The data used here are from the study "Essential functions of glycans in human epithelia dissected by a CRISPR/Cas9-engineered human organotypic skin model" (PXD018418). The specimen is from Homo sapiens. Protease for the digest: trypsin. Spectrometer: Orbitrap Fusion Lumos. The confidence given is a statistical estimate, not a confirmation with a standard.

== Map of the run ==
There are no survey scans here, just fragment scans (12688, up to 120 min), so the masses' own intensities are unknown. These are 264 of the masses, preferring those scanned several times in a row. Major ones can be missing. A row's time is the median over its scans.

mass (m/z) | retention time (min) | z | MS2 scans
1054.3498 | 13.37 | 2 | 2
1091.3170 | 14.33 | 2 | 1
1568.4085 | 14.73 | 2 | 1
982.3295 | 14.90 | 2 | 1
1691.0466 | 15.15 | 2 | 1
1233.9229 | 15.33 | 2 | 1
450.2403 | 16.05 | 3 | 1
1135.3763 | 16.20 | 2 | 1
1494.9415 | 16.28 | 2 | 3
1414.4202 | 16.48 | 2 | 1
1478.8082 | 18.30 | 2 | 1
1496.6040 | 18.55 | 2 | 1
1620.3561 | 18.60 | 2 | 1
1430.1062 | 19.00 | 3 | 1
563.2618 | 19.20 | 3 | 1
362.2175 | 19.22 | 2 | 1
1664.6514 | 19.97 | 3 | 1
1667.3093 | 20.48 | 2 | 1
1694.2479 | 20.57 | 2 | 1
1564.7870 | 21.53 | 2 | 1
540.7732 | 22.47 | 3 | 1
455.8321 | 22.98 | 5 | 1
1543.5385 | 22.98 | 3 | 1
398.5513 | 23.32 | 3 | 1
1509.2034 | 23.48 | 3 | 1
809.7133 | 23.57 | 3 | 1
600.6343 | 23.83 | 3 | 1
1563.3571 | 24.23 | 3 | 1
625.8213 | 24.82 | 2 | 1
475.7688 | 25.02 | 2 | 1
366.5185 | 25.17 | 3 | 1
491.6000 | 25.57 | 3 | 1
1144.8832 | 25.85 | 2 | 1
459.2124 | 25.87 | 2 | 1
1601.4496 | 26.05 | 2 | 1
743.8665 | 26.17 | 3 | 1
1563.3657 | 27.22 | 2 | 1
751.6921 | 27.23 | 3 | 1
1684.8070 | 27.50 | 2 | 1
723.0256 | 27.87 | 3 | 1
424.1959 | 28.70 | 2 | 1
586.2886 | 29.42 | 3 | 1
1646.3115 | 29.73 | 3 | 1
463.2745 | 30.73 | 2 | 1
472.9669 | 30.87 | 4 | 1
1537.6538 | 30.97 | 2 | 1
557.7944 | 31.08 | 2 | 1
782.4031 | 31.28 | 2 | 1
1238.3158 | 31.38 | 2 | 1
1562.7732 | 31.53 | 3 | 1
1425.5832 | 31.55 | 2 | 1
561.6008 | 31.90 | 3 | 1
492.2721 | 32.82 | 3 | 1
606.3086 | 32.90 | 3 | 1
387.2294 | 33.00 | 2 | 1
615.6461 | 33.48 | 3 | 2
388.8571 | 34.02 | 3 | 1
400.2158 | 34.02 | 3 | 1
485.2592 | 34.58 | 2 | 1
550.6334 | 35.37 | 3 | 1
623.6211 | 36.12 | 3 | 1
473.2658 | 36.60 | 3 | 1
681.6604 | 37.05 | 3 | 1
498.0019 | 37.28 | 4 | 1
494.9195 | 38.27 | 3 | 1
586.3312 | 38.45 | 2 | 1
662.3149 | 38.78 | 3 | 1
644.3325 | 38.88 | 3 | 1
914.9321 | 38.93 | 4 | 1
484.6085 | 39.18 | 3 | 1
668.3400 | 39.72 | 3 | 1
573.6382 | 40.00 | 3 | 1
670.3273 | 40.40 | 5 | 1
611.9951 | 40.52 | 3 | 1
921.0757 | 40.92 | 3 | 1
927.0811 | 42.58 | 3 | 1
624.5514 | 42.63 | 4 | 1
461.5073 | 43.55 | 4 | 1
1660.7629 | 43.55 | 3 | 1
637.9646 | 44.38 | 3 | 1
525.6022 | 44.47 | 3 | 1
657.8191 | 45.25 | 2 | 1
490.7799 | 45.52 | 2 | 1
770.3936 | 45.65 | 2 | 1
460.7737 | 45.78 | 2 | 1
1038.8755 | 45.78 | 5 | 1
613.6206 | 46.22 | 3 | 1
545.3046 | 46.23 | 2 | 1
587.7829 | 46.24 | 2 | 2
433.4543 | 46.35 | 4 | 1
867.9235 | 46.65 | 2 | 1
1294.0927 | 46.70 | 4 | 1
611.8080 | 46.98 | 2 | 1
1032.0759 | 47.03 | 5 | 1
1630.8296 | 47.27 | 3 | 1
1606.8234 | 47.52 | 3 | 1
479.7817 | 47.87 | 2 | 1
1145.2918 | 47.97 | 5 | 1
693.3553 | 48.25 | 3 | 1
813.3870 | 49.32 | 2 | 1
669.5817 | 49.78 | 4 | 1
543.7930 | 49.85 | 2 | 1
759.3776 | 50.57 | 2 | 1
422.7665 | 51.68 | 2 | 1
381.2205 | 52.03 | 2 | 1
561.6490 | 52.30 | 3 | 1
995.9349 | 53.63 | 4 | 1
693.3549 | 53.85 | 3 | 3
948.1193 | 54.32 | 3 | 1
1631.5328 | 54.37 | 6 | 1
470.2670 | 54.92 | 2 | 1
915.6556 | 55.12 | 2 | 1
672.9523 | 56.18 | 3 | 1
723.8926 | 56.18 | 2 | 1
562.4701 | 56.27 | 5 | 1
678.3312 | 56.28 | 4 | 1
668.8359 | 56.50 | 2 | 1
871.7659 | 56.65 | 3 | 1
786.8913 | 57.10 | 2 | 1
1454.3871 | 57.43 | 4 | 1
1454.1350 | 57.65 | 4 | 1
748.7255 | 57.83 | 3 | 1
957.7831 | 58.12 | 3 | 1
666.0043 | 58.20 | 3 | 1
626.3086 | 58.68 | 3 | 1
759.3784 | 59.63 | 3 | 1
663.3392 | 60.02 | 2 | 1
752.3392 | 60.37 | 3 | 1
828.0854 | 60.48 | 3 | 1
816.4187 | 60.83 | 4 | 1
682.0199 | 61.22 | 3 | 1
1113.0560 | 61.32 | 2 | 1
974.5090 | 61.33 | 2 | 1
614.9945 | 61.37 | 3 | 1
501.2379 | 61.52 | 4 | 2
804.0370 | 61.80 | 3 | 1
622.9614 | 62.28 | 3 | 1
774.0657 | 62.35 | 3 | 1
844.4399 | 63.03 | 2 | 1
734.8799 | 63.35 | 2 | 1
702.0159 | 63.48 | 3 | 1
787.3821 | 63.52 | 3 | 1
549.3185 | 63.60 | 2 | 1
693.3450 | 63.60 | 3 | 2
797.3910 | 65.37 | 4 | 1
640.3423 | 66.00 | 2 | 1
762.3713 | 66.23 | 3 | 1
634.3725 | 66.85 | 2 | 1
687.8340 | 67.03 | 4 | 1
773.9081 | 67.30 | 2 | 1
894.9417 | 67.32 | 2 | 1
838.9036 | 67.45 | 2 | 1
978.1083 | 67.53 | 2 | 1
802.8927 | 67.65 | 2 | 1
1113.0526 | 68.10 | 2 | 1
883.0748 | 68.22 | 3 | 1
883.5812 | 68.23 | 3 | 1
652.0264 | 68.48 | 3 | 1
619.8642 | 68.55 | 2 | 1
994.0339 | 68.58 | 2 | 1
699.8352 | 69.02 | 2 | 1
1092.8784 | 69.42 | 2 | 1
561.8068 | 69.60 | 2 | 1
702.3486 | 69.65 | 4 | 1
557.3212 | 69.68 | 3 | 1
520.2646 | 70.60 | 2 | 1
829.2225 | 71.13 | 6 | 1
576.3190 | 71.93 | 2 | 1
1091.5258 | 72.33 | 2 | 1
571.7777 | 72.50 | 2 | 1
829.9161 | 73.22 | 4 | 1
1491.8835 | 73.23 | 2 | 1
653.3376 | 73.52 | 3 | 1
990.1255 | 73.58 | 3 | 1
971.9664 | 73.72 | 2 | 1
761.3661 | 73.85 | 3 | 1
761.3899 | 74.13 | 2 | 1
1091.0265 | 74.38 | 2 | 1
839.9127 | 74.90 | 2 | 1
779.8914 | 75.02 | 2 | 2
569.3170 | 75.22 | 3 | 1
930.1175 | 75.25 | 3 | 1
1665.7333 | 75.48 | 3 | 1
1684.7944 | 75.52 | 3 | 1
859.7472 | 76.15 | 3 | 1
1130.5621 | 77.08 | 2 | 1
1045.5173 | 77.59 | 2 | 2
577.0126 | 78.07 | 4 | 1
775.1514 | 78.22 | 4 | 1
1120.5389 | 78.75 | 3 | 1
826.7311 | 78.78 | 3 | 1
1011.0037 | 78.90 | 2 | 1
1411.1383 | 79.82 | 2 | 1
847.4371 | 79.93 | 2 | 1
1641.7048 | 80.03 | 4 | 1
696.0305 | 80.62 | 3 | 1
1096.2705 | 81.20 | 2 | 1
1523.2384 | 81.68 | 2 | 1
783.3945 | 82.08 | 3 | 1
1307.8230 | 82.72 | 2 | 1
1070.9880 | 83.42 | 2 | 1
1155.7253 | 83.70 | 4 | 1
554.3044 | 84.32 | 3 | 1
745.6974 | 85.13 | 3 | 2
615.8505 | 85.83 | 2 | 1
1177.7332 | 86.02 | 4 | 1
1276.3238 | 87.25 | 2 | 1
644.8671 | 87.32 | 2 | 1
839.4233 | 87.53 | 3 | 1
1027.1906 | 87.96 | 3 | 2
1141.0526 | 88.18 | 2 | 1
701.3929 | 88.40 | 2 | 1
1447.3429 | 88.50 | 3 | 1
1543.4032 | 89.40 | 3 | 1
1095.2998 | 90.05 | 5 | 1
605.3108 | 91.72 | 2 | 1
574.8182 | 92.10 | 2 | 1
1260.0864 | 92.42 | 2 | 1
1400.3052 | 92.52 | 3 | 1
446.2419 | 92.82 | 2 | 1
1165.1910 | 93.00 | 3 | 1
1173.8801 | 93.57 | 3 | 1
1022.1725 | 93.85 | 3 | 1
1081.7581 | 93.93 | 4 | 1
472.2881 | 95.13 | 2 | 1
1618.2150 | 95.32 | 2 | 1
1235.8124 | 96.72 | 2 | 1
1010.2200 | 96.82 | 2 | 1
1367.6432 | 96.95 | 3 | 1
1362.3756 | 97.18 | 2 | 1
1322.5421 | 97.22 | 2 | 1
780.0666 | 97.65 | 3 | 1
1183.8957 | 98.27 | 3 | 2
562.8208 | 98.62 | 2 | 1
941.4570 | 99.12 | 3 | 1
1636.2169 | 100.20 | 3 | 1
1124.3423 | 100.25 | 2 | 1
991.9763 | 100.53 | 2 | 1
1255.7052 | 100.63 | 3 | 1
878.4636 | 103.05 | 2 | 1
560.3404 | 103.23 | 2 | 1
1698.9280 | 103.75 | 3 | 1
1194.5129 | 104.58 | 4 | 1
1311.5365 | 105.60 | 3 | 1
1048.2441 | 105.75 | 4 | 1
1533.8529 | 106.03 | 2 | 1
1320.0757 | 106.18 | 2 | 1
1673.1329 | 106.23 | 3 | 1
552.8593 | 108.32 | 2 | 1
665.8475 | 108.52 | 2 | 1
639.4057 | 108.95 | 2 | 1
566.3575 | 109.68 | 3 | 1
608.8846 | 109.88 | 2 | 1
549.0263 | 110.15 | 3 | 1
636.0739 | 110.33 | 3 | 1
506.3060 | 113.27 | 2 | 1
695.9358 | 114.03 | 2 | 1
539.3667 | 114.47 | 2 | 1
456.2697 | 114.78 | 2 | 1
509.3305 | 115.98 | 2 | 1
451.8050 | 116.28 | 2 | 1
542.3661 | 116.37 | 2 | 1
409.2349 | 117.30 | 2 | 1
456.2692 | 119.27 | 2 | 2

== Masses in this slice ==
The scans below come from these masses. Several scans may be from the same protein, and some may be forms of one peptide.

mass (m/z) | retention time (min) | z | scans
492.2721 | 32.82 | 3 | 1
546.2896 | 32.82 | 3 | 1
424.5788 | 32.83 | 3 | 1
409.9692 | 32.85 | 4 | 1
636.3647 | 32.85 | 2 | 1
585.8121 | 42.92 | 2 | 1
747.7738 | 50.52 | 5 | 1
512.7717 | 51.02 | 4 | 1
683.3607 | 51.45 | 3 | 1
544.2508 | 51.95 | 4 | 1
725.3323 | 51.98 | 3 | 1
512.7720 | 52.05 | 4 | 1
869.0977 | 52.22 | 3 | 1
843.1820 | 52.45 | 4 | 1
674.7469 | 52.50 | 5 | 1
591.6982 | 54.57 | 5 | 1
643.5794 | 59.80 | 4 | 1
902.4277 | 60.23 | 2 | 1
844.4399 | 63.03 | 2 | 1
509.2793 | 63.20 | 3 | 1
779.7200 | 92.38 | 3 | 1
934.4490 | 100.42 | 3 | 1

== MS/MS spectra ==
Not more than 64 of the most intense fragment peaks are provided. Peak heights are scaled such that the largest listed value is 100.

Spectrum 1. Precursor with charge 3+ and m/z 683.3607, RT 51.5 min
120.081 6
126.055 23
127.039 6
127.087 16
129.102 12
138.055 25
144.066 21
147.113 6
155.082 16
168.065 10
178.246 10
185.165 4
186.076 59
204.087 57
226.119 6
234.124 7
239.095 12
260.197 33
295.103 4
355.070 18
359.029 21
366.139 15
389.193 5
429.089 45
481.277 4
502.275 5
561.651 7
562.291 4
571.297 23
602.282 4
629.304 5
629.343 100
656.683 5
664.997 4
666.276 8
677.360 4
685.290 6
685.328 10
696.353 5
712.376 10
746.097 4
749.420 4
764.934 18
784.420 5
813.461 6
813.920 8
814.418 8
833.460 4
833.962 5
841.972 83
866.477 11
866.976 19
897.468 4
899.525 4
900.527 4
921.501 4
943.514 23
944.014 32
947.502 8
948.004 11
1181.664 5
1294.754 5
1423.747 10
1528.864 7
Identified fragments: y1 at 147.113; y2 at 260.197; y7 at 784.420; y10 at 1181.664; y11 at 1294.754; y13 at 1528.864; y13^2 at 764.934; y14^2 at 813.461; b2 at 155.082; b4 at 389.193; b5 at 502.275; b8 at 899.525; b13 at 1423.747; b13^2 at 712.376; y1-H2O at 129.102; b3-H2O at 234.124; a2 at 127.087; oxonium HexNAc fragment at 138.055; oxonium HexNAc fragment at 144.066; oxonium HexNAc-2H2O at 168.065; oxonium HexNAc-H2O at 186.076; oxonium HexNAc at 204.087; oxonium HexHexNAc at 366.139; Y0^3 at 561.651; Y1^3 at 629.343; Y0^2 at 841.972; Y1^2 at 943.514; b8 13C at 900.527; Y1^2 13C at 944.014
Putative peptide: GPPHLQIRPPS(O-HexNAc1Hex1)QDLK [90%]
Protein: Endoplasmic reticulum mannosyl-oligosaccharide 1,2-alpha-mannosidase (MAN1B1, Q9UKM7)

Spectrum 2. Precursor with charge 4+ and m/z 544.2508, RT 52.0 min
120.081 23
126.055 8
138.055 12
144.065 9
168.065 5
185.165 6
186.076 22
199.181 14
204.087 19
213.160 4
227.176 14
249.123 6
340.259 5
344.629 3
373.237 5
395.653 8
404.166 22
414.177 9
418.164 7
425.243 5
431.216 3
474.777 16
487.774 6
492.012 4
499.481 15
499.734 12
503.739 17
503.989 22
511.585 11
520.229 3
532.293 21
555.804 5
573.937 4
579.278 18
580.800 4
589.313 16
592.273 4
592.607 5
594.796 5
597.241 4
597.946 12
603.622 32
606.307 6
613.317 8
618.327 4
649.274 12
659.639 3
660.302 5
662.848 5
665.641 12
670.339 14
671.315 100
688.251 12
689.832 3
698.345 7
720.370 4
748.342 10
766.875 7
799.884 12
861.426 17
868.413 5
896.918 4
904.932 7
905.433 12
Identified fragments: y6^2 at 373.237; y8^2 at 487.774; y10^2 at 618.327; y11^2 at 698.345; y12^2 at 766.875; y12^3 at 511.585; b3 at 414.177; b5 at 688.251; b5^2 at 344.629; b6^2 at 418.164; y11-NH3^2 at 689.832; a2 at 249.123; oxonium HexNAc fragment at 138.055; oxonium HexNAc fragment at 144.065; oxonium HexNAc-2H2O at 168.065; oxonium HexNAc-H2O at 186.076; oxonium HexNAc at 204.087; Y1^4 at 503.739; Y0^3 at 603.622; Y1^3 at 671.315; Y0^2 at 904.932; imm F at 120.081; Y1^4 13C at 503.989; Y0^2 13C at 905.433
Putative peptide: FEHC(cam)NFNDVTTRLR, carrying O-linked sugar of composition HexNAc1Hex1 (+365.132 Da) at an undetermined site [90%]
Protein: CD59 glycoprotein (CD59, P13987)

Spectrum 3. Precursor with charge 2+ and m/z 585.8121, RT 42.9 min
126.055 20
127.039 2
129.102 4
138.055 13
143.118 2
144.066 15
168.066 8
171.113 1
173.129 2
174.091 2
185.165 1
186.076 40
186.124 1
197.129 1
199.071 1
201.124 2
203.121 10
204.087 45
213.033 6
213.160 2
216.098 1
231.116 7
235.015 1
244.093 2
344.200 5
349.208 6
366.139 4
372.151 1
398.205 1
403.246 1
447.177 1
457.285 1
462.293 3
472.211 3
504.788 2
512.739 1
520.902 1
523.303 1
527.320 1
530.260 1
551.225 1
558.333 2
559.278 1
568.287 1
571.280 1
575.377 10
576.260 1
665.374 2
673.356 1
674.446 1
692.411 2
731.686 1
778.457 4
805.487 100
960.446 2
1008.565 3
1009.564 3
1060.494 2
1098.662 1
Identified fragments: y3 at 349.208; y4 at 462.293; y5 at 575.377; y6 at 674.446; b2 at 231.116; b3 at 344.200; b4 at 457.285; b5 at 558.333; y1-H2O at 129.102; a2 at 203.121; oxonium HexNAc fragment at 138.055; oxonium HexNAc fragment at 144.066; oxonium HexNAc-2H2O at 168.066; oxonium HexNAc-H2O at 186.076; oxonium HexNAc at 204.087; oxonium HexHexNAc at 366.139; Y0^2 at 403.246; Y1^2 at 504.788; Y0 at 805.487; Y1 at 1008.565; internal VI-CO at 185.165; internal VI at 213.160; Y1 13C at 1009.564
Putative peptide: MVIITTK + O-linked sugar of composition HexNAc1Hex1 (+365.132 Da) (site open) [90%]
Protein: C-X-C motif chemokine 14 (CXCL14, O95715) (or a close relative)

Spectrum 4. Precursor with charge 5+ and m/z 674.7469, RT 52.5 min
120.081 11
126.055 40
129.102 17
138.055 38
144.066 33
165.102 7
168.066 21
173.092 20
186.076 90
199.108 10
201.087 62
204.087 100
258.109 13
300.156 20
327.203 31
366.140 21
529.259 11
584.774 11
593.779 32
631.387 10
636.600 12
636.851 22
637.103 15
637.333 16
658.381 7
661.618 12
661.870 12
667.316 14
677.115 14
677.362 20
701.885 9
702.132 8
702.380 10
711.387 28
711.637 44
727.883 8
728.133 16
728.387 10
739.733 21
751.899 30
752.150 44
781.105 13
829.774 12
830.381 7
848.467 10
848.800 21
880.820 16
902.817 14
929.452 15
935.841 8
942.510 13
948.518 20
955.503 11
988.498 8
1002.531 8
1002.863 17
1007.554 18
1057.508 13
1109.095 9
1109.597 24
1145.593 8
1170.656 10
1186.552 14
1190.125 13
Identified fragments: nothing assigned
Putative peptide: unidentified

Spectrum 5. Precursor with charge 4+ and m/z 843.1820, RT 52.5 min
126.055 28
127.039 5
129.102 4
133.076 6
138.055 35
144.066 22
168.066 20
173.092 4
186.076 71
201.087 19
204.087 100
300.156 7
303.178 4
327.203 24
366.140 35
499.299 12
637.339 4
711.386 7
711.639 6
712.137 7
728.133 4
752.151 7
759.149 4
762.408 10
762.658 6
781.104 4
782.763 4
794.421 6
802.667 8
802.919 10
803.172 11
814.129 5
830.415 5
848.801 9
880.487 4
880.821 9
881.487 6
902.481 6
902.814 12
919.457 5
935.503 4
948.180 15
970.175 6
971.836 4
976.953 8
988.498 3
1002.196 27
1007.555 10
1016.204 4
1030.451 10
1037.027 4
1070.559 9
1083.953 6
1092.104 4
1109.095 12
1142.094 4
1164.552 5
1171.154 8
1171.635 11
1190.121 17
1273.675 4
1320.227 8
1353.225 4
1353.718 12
Identified fragments: nothing assigned
Putative peptide: no peptide assigned

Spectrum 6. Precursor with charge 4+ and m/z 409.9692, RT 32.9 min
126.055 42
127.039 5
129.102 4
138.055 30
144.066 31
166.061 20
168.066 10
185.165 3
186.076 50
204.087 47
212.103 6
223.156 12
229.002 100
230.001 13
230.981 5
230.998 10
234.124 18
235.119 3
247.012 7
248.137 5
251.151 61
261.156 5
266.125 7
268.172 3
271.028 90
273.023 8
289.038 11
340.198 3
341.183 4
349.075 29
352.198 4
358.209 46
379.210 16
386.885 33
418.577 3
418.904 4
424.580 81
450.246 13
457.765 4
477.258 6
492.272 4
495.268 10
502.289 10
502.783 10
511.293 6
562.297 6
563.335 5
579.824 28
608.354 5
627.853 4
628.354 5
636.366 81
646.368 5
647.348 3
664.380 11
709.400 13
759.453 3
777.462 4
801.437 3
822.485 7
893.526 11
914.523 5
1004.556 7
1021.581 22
Identified fragments: y2 at 261.156; y3 at 358.209; y4 at 495.268; y4^2 at 248.137; y5 at 608.354; y6 at 709.400; y7 at 822.485; y8 at 893.526; y9 at 1021.581; y9^2 at 511.293; y10^2 at 579.824; y10^3 at 386.885; b2 at 251.151; b3 at 379.210; b4 at 450.246; b5 at 563.335; b6 at 664.380; b7 at 777.462; b8 at 914.523; b8^2 at 457.765; y1-H2O at 129.102; y3-H2O at 340.198; y3-NH3 at 341.183; y4-H2O at 477.258; y9-NH3 at 1004.556; y9-H2O^2 at 502.289; y9-NH3^2 at 502.783; b6-H2O at 646.368; b6-NH3 at 647.348; b7-H2O at 759.453; a2 at 223.156; oxonium HexNAc fragment at 138.055; oxonium HexNAc fragment at 144.066; oxonium HexNAc-2H2O at 168.066; oxonium HexNAc-H2O at 186.076; oxonium HexNAc at 204.087; Y0^3 at 424.580; Y1^3 at 492.272; Y0^2 at 636.366; internal PN at 212.103; internal HP at 235.119; internal HQ at 266.125; internal TLH at 352.198
Putative peptide: IHQAIT(O-HexNAc1Hex1)LHPNK [90%]
Protein: Chondroitin sulfate synthase 1 (CHSY1, Q86X52)

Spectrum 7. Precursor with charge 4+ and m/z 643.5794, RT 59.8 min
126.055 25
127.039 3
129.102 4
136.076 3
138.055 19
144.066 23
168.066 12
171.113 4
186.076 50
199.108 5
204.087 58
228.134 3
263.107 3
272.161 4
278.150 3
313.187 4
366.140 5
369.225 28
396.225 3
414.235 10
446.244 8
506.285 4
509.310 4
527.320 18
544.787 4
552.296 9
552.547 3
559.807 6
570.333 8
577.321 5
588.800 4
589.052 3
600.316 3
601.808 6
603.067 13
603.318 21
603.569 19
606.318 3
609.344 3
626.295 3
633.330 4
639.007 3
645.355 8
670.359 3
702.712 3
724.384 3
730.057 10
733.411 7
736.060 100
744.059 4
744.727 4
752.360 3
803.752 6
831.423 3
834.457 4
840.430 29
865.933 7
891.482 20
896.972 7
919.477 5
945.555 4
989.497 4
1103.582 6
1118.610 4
Identified fragments: y3 at 369.225; y4 at 506.285; y5 at 577.321; y7 at 733.411; y8 at 834.457; y9 at 891.482; y9^2 at 446.244; y11 at 1118.610; y11^2 at 559.807; y12^2 at 609.344; y16^2 at 840.430; y17^2 at 896.972; b2 at 199.108; b4 at 414.235; b5 at 527.320; b9 at 989.497; b10^2 at 544.787; b11^2 at 601.808; b18^2 at 919.477; y16-H2O^2 at 831.423; b4-H2O at 396.225; b5-H2O at 509.310; a2 at 171.113; oxonium HexNAc fragment at 138.055; oxonium HexNAc fragment at 144.066; oxonium HexNAc-2H2O at 168.066; oxonium HexNAc-H2O at 186.076; oxonium HexNAc at 204.087; oxonium HexHexNAc at 366.140; Y0^4 at 552.296; Y1^4 at 603.067; Y0^3 at 736.060; Y1^3 at 803.752; Y0^2 at 1103.582; internal NI at 228.134; internal IGT at 272.161; internal PSK at 313.187; imm Y at 136.076; Y0^4 13C at 552.547; Y1^4 13C at 603.318; Y1^4 13C2 at 603.569
Putative peptide: TPSKIPYSDVNIGTGVAHPPR and O-linked sugar of composition HexNAc1Hex1 (+365.132 Da), position not fixed by the fragments [90%]
Protein: Endoplasmic reticulum mannosyl-oligosaccharide 1,2-alpha-mannosidase (MAN1B1, Q9UKM7)

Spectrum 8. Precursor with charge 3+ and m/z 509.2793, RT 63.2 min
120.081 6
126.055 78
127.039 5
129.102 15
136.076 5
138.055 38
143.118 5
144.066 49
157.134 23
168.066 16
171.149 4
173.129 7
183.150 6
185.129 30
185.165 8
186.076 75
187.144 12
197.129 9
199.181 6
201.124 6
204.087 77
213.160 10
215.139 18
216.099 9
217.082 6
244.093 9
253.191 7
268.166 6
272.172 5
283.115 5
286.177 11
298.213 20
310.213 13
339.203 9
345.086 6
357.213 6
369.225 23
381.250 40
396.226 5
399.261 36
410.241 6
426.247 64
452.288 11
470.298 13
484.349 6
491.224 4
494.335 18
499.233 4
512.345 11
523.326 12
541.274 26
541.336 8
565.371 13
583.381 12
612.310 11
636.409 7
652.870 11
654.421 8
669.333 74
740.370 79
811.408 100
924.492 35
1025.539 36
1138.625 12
Identified fragments: nothing assigned
Putative peptide: not identified

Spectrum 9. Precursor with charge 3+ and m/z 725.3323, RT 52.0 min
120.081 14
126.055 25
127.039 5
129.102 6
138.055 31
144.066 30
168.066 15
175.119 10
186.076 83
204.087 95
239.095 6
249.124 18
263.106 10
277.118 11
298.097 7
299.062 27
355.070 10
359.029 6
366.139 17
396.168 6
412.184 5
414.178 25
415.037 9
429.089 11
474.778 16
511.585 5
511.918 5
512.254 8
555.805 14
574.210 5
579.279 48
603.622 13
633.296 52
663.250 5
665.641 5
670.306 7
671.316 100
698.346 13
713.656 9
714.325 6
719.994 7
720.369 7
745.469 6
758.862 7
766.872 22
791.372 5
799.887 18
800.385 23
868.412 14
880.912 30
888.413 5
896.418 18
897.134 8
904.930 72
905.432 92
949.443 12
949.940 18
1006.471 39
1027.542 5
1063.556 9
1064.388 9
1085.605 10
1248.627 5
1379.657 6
Identified fragments: nothing assigned
Putative peptide: unidentified

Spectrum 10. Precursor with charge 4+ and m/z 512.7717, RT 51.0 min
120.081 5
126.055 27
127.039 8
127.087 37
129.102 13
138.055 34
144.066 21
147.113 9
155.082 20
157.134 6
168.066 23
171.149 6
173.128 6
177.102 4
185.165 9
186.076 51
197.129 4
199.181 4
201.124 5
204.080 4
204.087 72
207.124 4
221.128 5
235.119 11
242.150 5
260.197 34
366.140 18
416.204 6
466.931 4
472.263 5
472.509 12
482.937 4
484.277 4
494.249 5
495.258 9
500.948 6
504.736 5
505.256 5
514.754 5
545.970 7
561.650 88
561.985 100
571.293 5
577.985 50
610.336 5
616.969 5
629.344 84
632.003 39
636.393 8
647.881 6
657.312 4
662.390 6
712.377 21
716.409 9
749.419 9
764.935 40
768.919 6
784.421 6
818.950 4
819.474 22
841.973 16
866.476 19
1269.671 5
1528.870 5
Identified fragments: y1 at 147.113; y2 at 260.197; y7 at 784.421; y11^2 at 647.881; y12^2 at 716.409; y13 at 1528.870; y13^2 at 764.935; b2 at 155.082; b13^2 at 712.377; b14^2 at 768.919; y1-H2O at 129.102; a2 at 127.087; oxonium HexNAc fragment at 138.055; oxonium HexNAc fragment at 144.066; oxonium HexNAc-2H2O at 168.066; oxonium HexNAc-H2O at 186.076; oxonium HexNAc at 204.087; oxonium HexHexNAc at 366.140; Y1^4 at 472.263; Y0^3 at 561.650; Y1^3 at 629.344; Y0^2 at 841.973; internal PH-CO at 207.124; internal PH at 235.119; internal LQ at 242.150; Y0^3 13C at 561.985
Putative peptide: GPPHLQIRPPS(O-HexNAc1Hex1)QDLK [90%]
Protein: Endoplasmic reticulum mannosyl-oligosaccharide 1,2-alpha-mannosidase (MAN1B1, Q9UKM7)

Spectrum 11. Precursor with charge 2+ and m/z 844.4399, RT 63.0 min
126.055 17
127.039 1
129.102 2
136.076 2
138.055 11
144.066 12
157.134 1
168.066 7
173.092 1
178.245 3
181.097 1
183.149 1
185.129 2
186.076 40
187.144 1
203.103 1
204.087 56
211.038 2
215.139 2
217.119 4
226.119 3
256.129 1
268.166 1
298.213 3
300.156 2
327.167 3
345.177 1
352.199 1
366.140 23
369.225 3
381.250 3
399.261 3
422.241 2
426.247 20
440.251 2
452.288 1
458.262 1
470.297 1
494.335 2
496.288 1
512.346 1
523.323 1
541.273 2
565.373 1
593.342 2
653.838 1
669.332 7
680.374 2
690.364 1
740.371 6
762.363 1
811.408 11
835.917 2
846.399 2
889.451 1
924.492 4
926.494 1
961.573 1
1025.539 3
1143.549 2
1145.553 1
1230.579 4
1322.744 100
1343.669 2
Identified fragments: y3 at 369.225; y4 at 426.247; y5 at 541.273; y7 at 669.332; y8 at 740.371; y9 at 811.408; y10 at 924.492; y11 at 1025.539; b2 at 185.129; b3 at 298.213; b4 at 399.261; b5 at 512.346; y3-NH3 at 352.199; b4-H2O at 381.250; b5-H2O at 494.335; b6-H2O at 565.373; a2 at 157.134; oxonium HexNAc fragment at 138.055; oxonium HexNAc fragment at 144.066; oxonium HexNAc-2H2O at 168.066; oxonium HexNAc-H2O at 186.076; oxonium HexNAc at 204.087; oxonium HexHexNAc at 366.140; Y0 at 1322.744; internal LT-CO at 187.144; internal LT at 215.139
Putative peptide: ALLT(O-HexNAc1Hex1)LAAGADGPPR [90%]
Protein: Four-jointed box protein 1 (FJX1, Q86VR8)

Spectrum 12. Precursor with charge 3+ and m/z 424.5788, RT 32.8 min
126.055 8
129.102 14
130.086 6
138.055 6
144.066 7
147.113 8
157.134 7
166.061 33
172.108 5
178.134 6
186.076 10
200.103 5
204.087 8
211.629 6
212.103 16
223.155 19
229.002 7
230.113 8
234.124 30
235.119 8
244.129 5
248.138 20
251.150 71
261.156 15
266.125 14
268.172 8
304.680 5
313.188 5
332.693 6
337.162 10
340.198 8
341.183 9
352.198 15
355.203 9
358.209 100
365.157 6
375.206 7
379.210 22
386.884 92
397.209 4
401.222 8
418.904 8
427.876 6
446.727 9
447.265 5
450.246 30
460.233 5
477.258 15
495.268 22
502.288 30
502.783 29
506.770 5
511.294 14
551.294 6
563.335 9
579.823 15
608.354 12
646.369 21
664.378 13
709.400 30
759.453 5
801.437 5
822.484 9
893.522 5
Identified fragments: y1 at 147.113; y2 at 261.156; y3 at 358.209; y4 at 495.268; y4^2 at 248.138; y5 at 608.354; y5^2 at 304.680; y6 at 709.400; y6^2 at 355.203; y7 at 822.484; y8 at 893.522; y8^2 at 447.265; y9^2 at 511.294; y10^2 at 579.823; y10^3 at 386.884; b2 at 251.150; b3 at 379.210; b4 at 450.246; b5 at 563.335; b6 at 664.378; b6^2 at 332.693; y1-H2O at 129.102; y1-NH3 at 130.086; y2-NH3 at 244.129; y3-H2O at 340.198; y3-NH3 at 341.183; y4-H2O at 477.258; y9-H2O^2 at 502.288; y9-NH3^2 at 502.783; b6-H2O at 646.369; b7-H2O at 759.453; a2 at 223.155; precursor-NH3^3 at 418.904; internal QA-CO at 172.108; internal QA at 200.103; internal PN at 212.103; internal HP at 235.119; internal HQ at 266.125; internal QAI at 313.188; internal HQA at 337.162; internal TLH at 352.198
Putative peptide: IHQAITLHPNK [99%]
Protein: Chondroitin sulfate synthase 1 (CHSY1, Q86X52)

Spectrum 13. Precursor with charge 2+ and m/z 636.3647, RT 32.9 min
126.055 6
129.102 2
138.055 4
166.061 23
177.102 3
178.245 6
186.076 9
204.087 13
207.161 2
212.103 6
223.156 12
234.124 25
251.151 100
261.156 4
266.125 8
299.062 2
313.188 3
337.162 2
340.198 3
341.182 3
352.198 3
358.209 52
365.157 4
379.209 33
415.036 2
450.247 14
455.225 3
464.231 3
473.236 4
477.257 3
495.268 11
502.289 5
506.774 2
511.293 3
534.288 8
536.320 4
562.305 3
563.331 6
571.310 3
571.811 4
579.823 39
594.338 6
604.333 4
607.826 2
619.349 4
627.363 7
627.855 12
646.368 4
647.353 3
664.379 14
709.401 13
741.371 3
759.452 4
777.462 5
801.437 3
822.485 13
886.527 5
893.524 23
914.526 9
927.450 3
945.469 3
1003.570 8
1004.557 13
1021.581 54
The same neutral mass as scan 12, at another charge and at about the same time. Shared peaks include that scan's y2, y3, y4, y6, y7, y8, y9^2 and y10^2.
Identified fragments: y2 at 261.156; y3 at 358.209; y4 at 495.268; y6 at 709.401; y7 at 822.485; y8 at 893.524; y9 at 1021.581; y9^2 at 511.293; y10^2 at 579.823; b2 at 251.151; b3 at 379.209; b4 at 450.247; b5 at 563.331; b6 at 664.379; b7 at 777.462; b8 at 914.526; y1-H2O at 129.102; y3-H2O at 340.198; y3-NH3 at 341.182; y4-H2O at 477.257; y9-H2O at 1003.570; y9-NH3 at 1004.557; y9-H2O^2 at 502.289; y10-NH3^2 at 571.310; b6-H2O at 646.368; b6-NH3 at 647.353; b7-H2O at 759.452; a2 at 223.156; a8 at 886.527; precursor-H2O^2 at 627.363; precursor-NH3^2 at 627.855; internal PN at 212.103; internal HQ at 266.125; internal QAI at 313.188; internal HQA at 337.162; internal TLH at 352.198; y10-NH3^2 13C at 571.811
Putative peptide: IHQAITLHPNK [99%]
Protein: Chondroitin sulfate synthase 1 (CHSY1, Q86X52)

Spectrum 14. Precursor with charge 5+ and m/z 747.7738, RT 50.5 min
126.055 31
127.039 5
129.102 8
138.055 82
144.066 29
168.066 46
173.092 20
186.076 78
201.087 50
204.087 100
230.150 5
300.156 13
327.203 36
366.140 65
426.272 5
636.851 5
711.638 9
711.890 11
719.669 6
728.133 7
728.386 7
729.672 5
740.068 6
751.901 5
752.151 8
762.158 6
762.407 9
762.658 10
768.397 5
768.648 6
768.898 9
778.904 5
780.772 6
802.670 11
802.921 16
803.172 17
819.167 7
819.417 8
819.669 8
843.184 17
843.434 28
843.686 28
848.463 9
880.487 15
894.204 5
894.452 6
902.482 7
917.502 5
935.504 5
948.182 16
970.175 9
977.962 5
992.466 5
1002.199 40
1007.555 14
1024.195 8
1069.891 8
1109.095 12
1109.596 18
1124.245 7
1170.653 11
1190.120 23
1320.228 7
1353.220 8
Identified fragments: nothing assigned
Putative peptide: unknown

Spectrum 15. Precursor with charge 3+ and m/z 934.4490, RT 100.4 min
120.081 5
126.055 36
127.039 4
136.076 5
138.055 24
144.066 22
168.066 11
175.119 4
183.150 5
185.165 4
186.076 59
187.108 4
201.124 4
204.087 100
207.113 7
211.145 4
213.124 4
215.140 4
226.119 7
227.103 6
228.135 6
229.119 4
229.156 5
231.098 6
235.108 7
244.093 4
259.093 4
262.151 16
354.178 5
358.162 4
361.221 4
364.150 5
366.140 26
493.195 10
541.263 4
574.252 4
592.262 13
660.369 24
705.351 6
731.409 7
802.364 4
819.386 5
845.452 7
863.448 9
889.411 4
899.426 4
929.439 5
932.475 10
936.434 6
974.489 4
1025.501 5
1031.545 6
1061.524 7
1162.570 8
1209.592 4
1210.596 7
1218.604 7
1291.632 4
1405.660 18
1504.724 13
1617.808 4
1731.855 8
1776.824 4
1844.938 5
Identified fragments: y1 at 175.119; y2 at 262.151; y3 at 361.221; y6 at 660.369; y7 at 731.409; y8 at 845.452; y9 at 974.489; y10 at 1061.524; y11 at 1162.570; y13 at 1405.660; y14 at 1504.724; y15 at 1617.808; y16 at 1731.855; y17 at 1844.938; b2 at 235.108; b3 at 364.150; b4 at 493.195; b5 at 592.262; b6 at 705.351; b7 at 819.386; b8 at 932.475; b9 at 1031.545; b16 at 1776.824; b5-H2O at 574.252; b7-NH3 at 802.364; a2 at 207.113; oxonium HexNAc fragment at 138.055; oxonium HexNAc fragment at 144.066; oxonium HexNAc-2H2O at 168.066; oxonium HexNAc-H2O at 186.076; oxonium HexNAc at 204.087; oxonium HexHexNAc at 366.140; Y0^2 at 1218.604; internal VS at 187.108; internal TV at 201.124; internal IN at 228.135; internal EV at 229.119; internal EE-CO at 231.098; internal DQ at 244.093; internal EE at 259.093; internal EEV at 358.162; imm F at 120.081
Putative peptide: SFEEVINLVDQTSENAPTTVSR, carrying O-linked sugar of composition HexNAc1Hex1 (+365.132 Da) at an undetermined site [90%]
Protein: Serine/threonine-protein kinase/endoribonuclease IRE1 (ERN1, O75460)

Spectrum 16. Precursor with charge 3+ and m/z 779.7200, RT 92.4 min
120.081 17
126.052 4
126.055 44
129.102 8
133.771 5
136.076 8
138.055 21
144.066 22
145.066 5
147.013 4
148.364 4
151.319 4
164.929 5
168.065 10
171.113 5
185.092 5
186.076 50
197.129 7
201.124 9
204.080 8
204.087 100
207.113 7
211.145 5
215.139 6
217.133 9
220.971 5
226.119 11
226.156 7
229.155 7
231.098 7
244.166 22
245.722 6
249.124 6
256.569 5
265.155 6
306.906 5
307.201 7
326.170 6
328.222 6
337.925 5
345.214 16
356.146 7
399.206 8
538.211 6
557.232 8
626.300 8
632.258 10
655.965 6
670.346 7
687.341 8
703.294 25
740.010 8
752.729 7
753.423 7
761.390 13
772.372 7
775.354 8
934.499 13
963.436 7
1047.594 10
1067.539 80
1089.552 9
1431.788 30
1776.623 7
Identified fragments: nothing assigned
Putative peptide: unassigned

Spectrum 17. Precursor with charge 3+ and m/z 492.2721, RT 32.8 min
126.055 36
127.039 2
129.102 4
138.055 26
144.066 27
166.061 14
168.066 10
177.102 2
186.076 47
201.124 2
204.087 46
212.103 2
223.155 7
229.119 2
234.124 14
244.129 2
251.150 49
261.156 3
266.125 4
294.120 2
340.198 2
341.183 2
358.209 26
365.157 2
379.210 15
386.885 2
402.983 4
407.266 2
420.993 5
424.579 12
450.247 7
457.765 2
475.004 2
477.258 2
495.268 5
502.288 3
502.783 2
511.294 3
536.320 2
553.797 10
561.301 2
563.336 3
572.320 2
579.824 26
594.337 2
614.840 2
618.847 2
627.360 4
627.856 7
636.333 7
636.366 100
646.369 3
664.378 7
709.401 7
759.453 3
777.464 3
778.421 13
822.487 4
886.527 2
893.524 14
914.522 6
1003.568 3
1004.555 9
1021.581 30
Identified fragments: y2 at 261.156; y3 at 358.209; y4 at 495.268; y6 at 709.401; y7 at 822.487; y8 at 893.524; y9 at 1021.581; y9^2 at 511.294; y10^2 at 579.824; y10^3 at 386.885; b2 at 251.150; b3 at 379.210; b4 at 450.247; b5 at 563.336; b6 at 664.378; b7 at 777.464; b8 at 914.522; b8^2 at 457.765; y1-H2O at 129.102; y2-NH3 at 244.129; y3-H2O at 340.198; y3-NH3 at 341.183; y4-H2O at 477.258; y9-H2O at 1003.568; y9-NH3 at 1004.555; y9-H2O^2 at 502.288; y9-NH3^2 at 502.783; b6-H2O at 646.369; b7-H2O at 759.453; a2 at 223.155; a8 at 886.527; oxonium HexNAc fragment at 138.055; oxonium HexNAc fragment at 144.066; oxonium HexNAc-2H2O at 168.066; oxonium HexNAc-H2O at 186.076; oxonium HexNAc at 204.087; Y0^3 at 424.579; Y0^2 at 636.366; internal PN at 212.103; internal HQ at 266.125
Putative peptide: IHQAIT(O-HexNAc1)LHPNK [90%]
Protein: Chondroitin sulfate synthase 1 (CHSY1, Q86X52)

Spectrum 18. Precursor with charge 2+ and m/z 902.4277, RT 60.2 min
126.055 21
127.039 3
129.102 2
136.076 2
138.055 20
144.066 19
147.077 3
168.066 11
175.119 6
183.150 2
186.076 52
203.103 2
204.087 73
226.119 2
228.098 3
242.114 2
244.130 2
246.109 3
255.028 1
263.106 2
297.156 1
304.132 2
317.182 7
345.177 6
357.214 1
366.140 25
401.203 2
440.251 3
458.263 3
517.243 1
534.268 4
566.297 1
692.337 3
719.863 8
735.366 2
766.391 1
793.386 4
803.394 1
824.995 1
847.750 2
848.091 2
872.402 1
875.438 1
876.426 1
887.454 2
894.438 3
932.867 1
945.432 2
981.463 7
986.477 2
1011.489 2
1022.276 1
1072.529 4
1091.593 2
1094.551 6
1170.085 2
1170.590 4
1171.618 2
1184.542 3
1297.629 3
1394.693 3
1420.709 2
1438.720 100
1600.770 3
Identified fragments: y1 at 175.119; y4 at 534.268; y6 at 692.337; y7 at 793.386; y8 at 894.438; y9 at 981.463; y10 at 1094.551; b3 at 246.109; b4 at 345.177; b5 at 458.263; y4-NH3 at 517.243; y8-H2O at 876.426; b3-H2O at 228.098; b5-H2O at 440.251; b10-H2O at 887.454; a4 at 317.182; oxonium HexNAc fragment at 138.055; oxonium HexNAc fragment at 144.066; oxonium HexNAc-2H2O at 168.066; oxonium HexNAc-H2O at 186.076; oxonium HexNAc at 204.087; oxonium HexHexNAc at 366.140; Y0^2 at 719.863; Y0 at 1438.720; internal TT at 203.103; internal SGV-H2O at 226.119; internal SGV at 244.130; internal SGVL at 357.214
Putative peptide: TSGVLSTTGTPFDR with O-linked sugar of composition HexNAc1Hex1 (+365.132 Da); the site is not settled [90%]
Protein: Protocadherin Fat 1 (FAT1, Q14517)

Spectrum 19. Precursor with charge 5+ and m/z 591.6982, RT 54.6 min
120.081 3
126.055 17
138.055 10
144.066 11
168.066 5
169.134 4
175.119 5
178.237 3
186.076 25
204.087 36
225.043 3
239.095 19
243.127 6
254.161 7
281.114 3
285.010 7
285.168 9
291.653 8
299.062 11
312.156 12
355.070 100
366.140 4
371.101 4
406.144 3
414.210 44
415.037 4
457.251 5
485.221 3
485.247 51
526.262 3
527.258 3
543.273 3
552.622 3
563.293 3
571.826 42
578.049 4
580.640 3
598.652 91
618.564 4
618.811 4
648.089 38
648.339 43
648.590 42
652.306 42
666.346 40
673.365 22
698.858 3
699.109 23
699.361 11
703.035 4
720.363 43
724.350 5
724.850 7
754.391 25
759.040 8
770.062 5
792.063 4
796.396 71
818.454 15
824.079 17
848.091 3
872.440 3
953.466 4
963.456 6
Identified fragments: nothing assigned
Putative peptide: no peptide assigned

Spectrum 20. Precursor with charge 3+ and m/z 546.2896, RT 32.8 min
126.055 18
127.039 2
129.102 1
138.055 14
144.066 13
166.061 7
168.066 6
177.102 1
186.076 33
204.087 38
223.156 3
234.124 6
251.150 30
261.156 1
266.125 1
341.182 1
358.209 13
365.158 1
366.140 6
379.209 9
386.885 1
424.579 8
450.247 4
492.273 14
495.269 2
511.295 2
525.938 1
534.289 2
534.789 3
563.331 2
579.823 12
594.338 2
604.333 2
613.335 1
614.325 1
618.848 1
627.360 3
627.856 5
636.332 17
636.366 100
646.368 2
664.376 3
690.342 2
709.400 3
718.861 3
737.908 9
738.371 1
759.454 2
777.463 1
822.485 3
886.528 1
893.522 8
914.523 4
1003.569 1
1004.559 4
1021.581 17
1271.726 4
Identified fragments: y2 at 261.156; y3 at 358.209; y4 at 495.269; y6 at 709.400; y7 at 822.485; y8 at 893.522; y9 at 1021.581; y9^2 at 511.295; y10^2 at 579.823; y10^3 at 386.885; b2 at 251.150; b3 at 379.209; b4 at 450.247; b5 at 563.331; b6 at 664.376; b7 at 777.463; b8 at 914.523; y1-H2O at 129.102; y3-NH3 at 341.182; y9-H2O at 1003.569; y9-NH3 at 1004.559; b6-H2O at 646.368; b7-H2O at 759.454; a2 at 223.156; a8 at 886.528; oxonium HexNAc fragment at 138.055; oxonium HexNAc fragment at 144.066; oxonium HexNAc-2H2O at 168.066; oxonium HexNAc-H2O at 186.076; oxonium HexNAc at 204.087; oxonium HexHexNAc at 366.140; Y0^3 at 424.579; Y1^3 at 492.273; Y0^2 at 636.366; Y1^2 at 737.908; Y0 at 1271.726; internal HQ at 266.125
Putative peptide: IHQAIT(O-HexNAc1Hex1)LHPNK [90%]
Protein: Chondroitin sulfate synthase 1 (CHSY1, Q86X52)

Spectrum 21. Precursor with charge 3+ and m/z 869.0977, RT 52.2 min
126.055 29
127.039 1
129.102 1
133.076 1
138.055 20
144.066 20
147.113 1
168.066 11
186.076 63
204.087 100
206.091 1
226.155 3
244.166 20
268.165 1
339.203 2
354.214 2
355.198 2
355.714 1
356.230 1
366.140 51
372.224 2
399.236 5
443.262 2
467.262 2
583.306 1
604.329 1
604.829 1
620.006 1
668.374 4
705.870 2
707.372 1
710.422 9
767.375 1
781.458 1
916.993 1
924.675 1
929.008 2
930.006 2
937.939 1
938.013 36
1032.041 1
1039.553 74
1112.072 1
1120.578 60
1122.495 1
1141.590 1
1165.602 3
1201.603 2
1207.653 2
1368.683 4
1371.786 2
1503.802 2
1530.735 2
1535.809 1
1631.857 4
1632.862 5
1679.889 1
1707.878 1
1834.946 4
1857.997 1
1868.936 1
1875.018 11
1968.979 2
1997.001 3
Identified fragments: y1 at 147.113; y2 at 244.166; y3 at 372.224; y4 at 443.262; y7 at 710.422; y7^2 at 355.714; y8 at 781.458; y12 at 1207.653; y12^2 at 604.329; b3 at 399.236; b6 at 668.374; b11 at 1165.602; b11^2 at 583.306; b15 at 1503.802; b16 at 1631.857; y1-H2O at 129.102; y2-H2O at 226.155; y3-H2O at 354.214; y3-NH3 at 355.198; oxonium HexNAc fragment at 138.055; oxonium HexNAc fragment at 144.066; oxonium HexNAc-2H2O at 168.066; oxonium HexNAc-H2O at 186.076; oxonium HexNAc at 204.087; oxonium HexHexNAc at 366.140; Y0^2 at 938.013; Y1^2 at 1039.553; Y0 at 1875.018; internal PGL at 268.165; internal APGL at 339.203; internal PGLAQ at 467.262; y12^2 13C at 604.829; b16 13C at 1632.862
Putative peptide: RLEPTAPPTMAPGLAQPK and O-linked sugar of composition HexNAc2Hex2 (+730.264 Da), position not fixed by the fragments [90%]
Protein: UL16-binding protein 3 (ULBP3, Q9BZM4)

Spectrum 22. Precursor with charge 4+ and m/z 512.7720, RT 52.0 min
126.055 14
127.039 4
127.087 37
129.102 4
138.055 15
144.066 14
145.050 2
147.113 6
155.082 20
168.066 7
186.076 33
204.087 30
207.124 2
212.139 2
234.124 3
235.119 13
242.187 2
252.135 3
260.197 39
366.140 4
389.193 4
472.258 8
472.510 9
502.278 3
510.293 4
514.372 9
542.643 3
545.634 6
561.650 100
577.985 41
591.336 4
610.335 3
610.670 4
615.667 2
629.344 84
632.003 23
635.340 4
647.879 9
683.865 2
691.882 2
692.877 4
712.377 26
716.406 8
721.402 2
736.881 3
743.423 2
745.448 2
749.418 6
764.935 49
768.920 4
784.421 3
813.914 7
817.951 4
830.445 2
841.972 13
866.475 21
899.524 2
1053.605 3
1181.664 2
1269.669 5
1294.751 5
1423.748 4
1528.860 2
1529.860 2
Identified fragments: y1 at 147.113; y2 at 260.197; y7 at 784.421; y9 at 1053.605; y10 at 1181.664; y10^2 at 591.336; y11 at 1294.751; y11^2 at 647.879; y12^2 at 716.406; y13 at 1528.860; y13^2 at 764.935; y13^3 at 510.293; y14^3 at 542.643; b2 at 155.082; b3 at 252.135; b4 at 389.193; b5 at 502.278; b7 at 743.423; b8 at 899.524; b13 at 1423.748; b13^2 at 712.377; b14^2 at 768.920; y1-H2O at 129.102; y2-H2O at 242.187; b3-H2O at 234.124; a2 at 127.087; oxonium HexNAc fragment at 138.055; oxonium HexNAc fragment at 144.066; oxonium HexNAc-2H2O at 168.066; oxonium HexNAc-H2O at 186.076; oxonium HexNAc at 204.087; oxonium HexHexNAc at 366.140; Y1^4 at 472.258; Y0^3 at 561.650; Y1^3 at 629.344; Y0^2 at 841.972; internal PH-CO at 207.124; internal PH at 235.119; internal PHLQIR at 745.448; Y1^4 13C at 472.510; y13 13C at 1529.860
Putative peptide: GPPHLQIRPPS(O-HexNAc1Hex1)QDLK [90%]
Protein: Endoplasmic reticulum mannosyl-oligosaccharide 1,2-alpha-mannosidase (MAN1B1, Q9UKM7)

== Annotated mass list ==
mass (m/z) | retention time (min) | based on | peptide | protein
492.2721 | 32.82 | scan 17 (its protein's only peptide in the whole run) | IHQAIT(O-HexNAc1)LHPNK | CHSY1 (rests on one peptide)
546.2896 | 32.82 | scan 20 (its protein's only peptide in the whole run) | IHQAIT(O-HexNAc1Hex1)LHPNK | CHSY1 (rests on one peptide)
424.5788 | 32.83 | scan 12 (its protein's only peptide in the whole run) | IHQAITLHPNK | CHSY1 (rests on one peptide)
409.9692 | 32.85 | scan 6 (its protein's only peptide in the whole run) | IHQAIT(O-HexNAc1Hex1)LHPNK | CHSY1 (rests on one peptide)
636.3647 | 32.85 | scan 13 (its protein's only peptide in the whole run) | IHQAITLHPNK | CHSY1 (rests on one peptide)
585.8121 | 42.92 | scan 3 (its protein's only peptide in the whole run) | MVIITTK and O-linked sugar of composition HexNAc1Hex1 (+365.132 Da), position not fixed by the fragments | CXCL14 (or a close relative) (rests on one peptide)
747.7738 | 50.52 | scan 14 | unlabelled | -
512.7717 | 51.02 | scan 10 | GPPHLQIRPPS(O-HexNAc1Hex1)QDLK | MAN1B1
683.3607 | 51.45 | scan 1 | GPPHLQIRPPS(O-HexNAc1Hex1)QDLK | MAN1B1
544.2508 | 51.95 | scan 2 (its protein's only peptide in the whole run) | FEHC(cam)NFNDVTTRLR and O-linked sugar of composition HexNAc1Hex1 (+365.132 Da), position not fixed by the fragments | CD59 (rests on one peptide)
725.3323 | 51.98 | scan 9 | unlabelled | -
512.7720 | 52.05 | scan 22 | GPPHLQIRPPS(O-HexNAc1Hex1)QDLK | MAN1B1
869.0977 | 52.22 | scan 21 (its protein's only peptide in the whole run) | RLEPTAPPTMAPGLAQPK with O-linked sugar of composition HexNAc2Hex2 (+730.264 Da); the site is not settled | ULBP3 (rests on one peptide)
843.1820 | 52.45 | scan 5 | unlabelled | -
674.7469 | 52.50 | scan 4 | unlabelled | -
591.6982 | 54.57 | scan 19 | unlabelled | -
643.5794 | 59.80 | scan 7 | TPSKIPYSDVNIGTGVAHPPR and O-linked sugar of composition HexNAc1Hex1 (+365.132 Da), position not fixed by the fragments | MAN1B1
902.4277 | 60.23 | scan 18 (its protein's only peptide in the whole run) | TSGVLSTTGTPFDR plus O-linked sugar of composition HexNAc1Hex1 (+365.132 Da), site not determined | FAT1 (rests on one peptide)
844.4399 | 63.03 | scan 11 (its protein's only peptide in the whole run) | ALLT(O-HexNAc1Hex1)LAAGADGPPR | FJX1 (rests on one peptide)
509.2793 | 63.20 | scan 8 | unlabelled | -
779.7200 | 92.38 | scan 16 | unlabelled | -
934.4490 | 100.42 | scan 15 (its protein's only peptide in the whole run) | SFEEVINLVDQTSENAPTTVSR, carrying O-linked sugar of composition HexNAc1Hex1 (+365.132 Da) at an undetermined site | ERN1 (rests on one peptide)

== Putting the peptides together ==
- Scans 1, 7, 10 and 22: 2 peptides of Endoplasmic reticulum mannosyl-oligosaccharide 1,2-alpha-mannosidase (MAN1B1, Q9UKM7). These scans cover residues 164-178 and 368-388 of its 699 residues.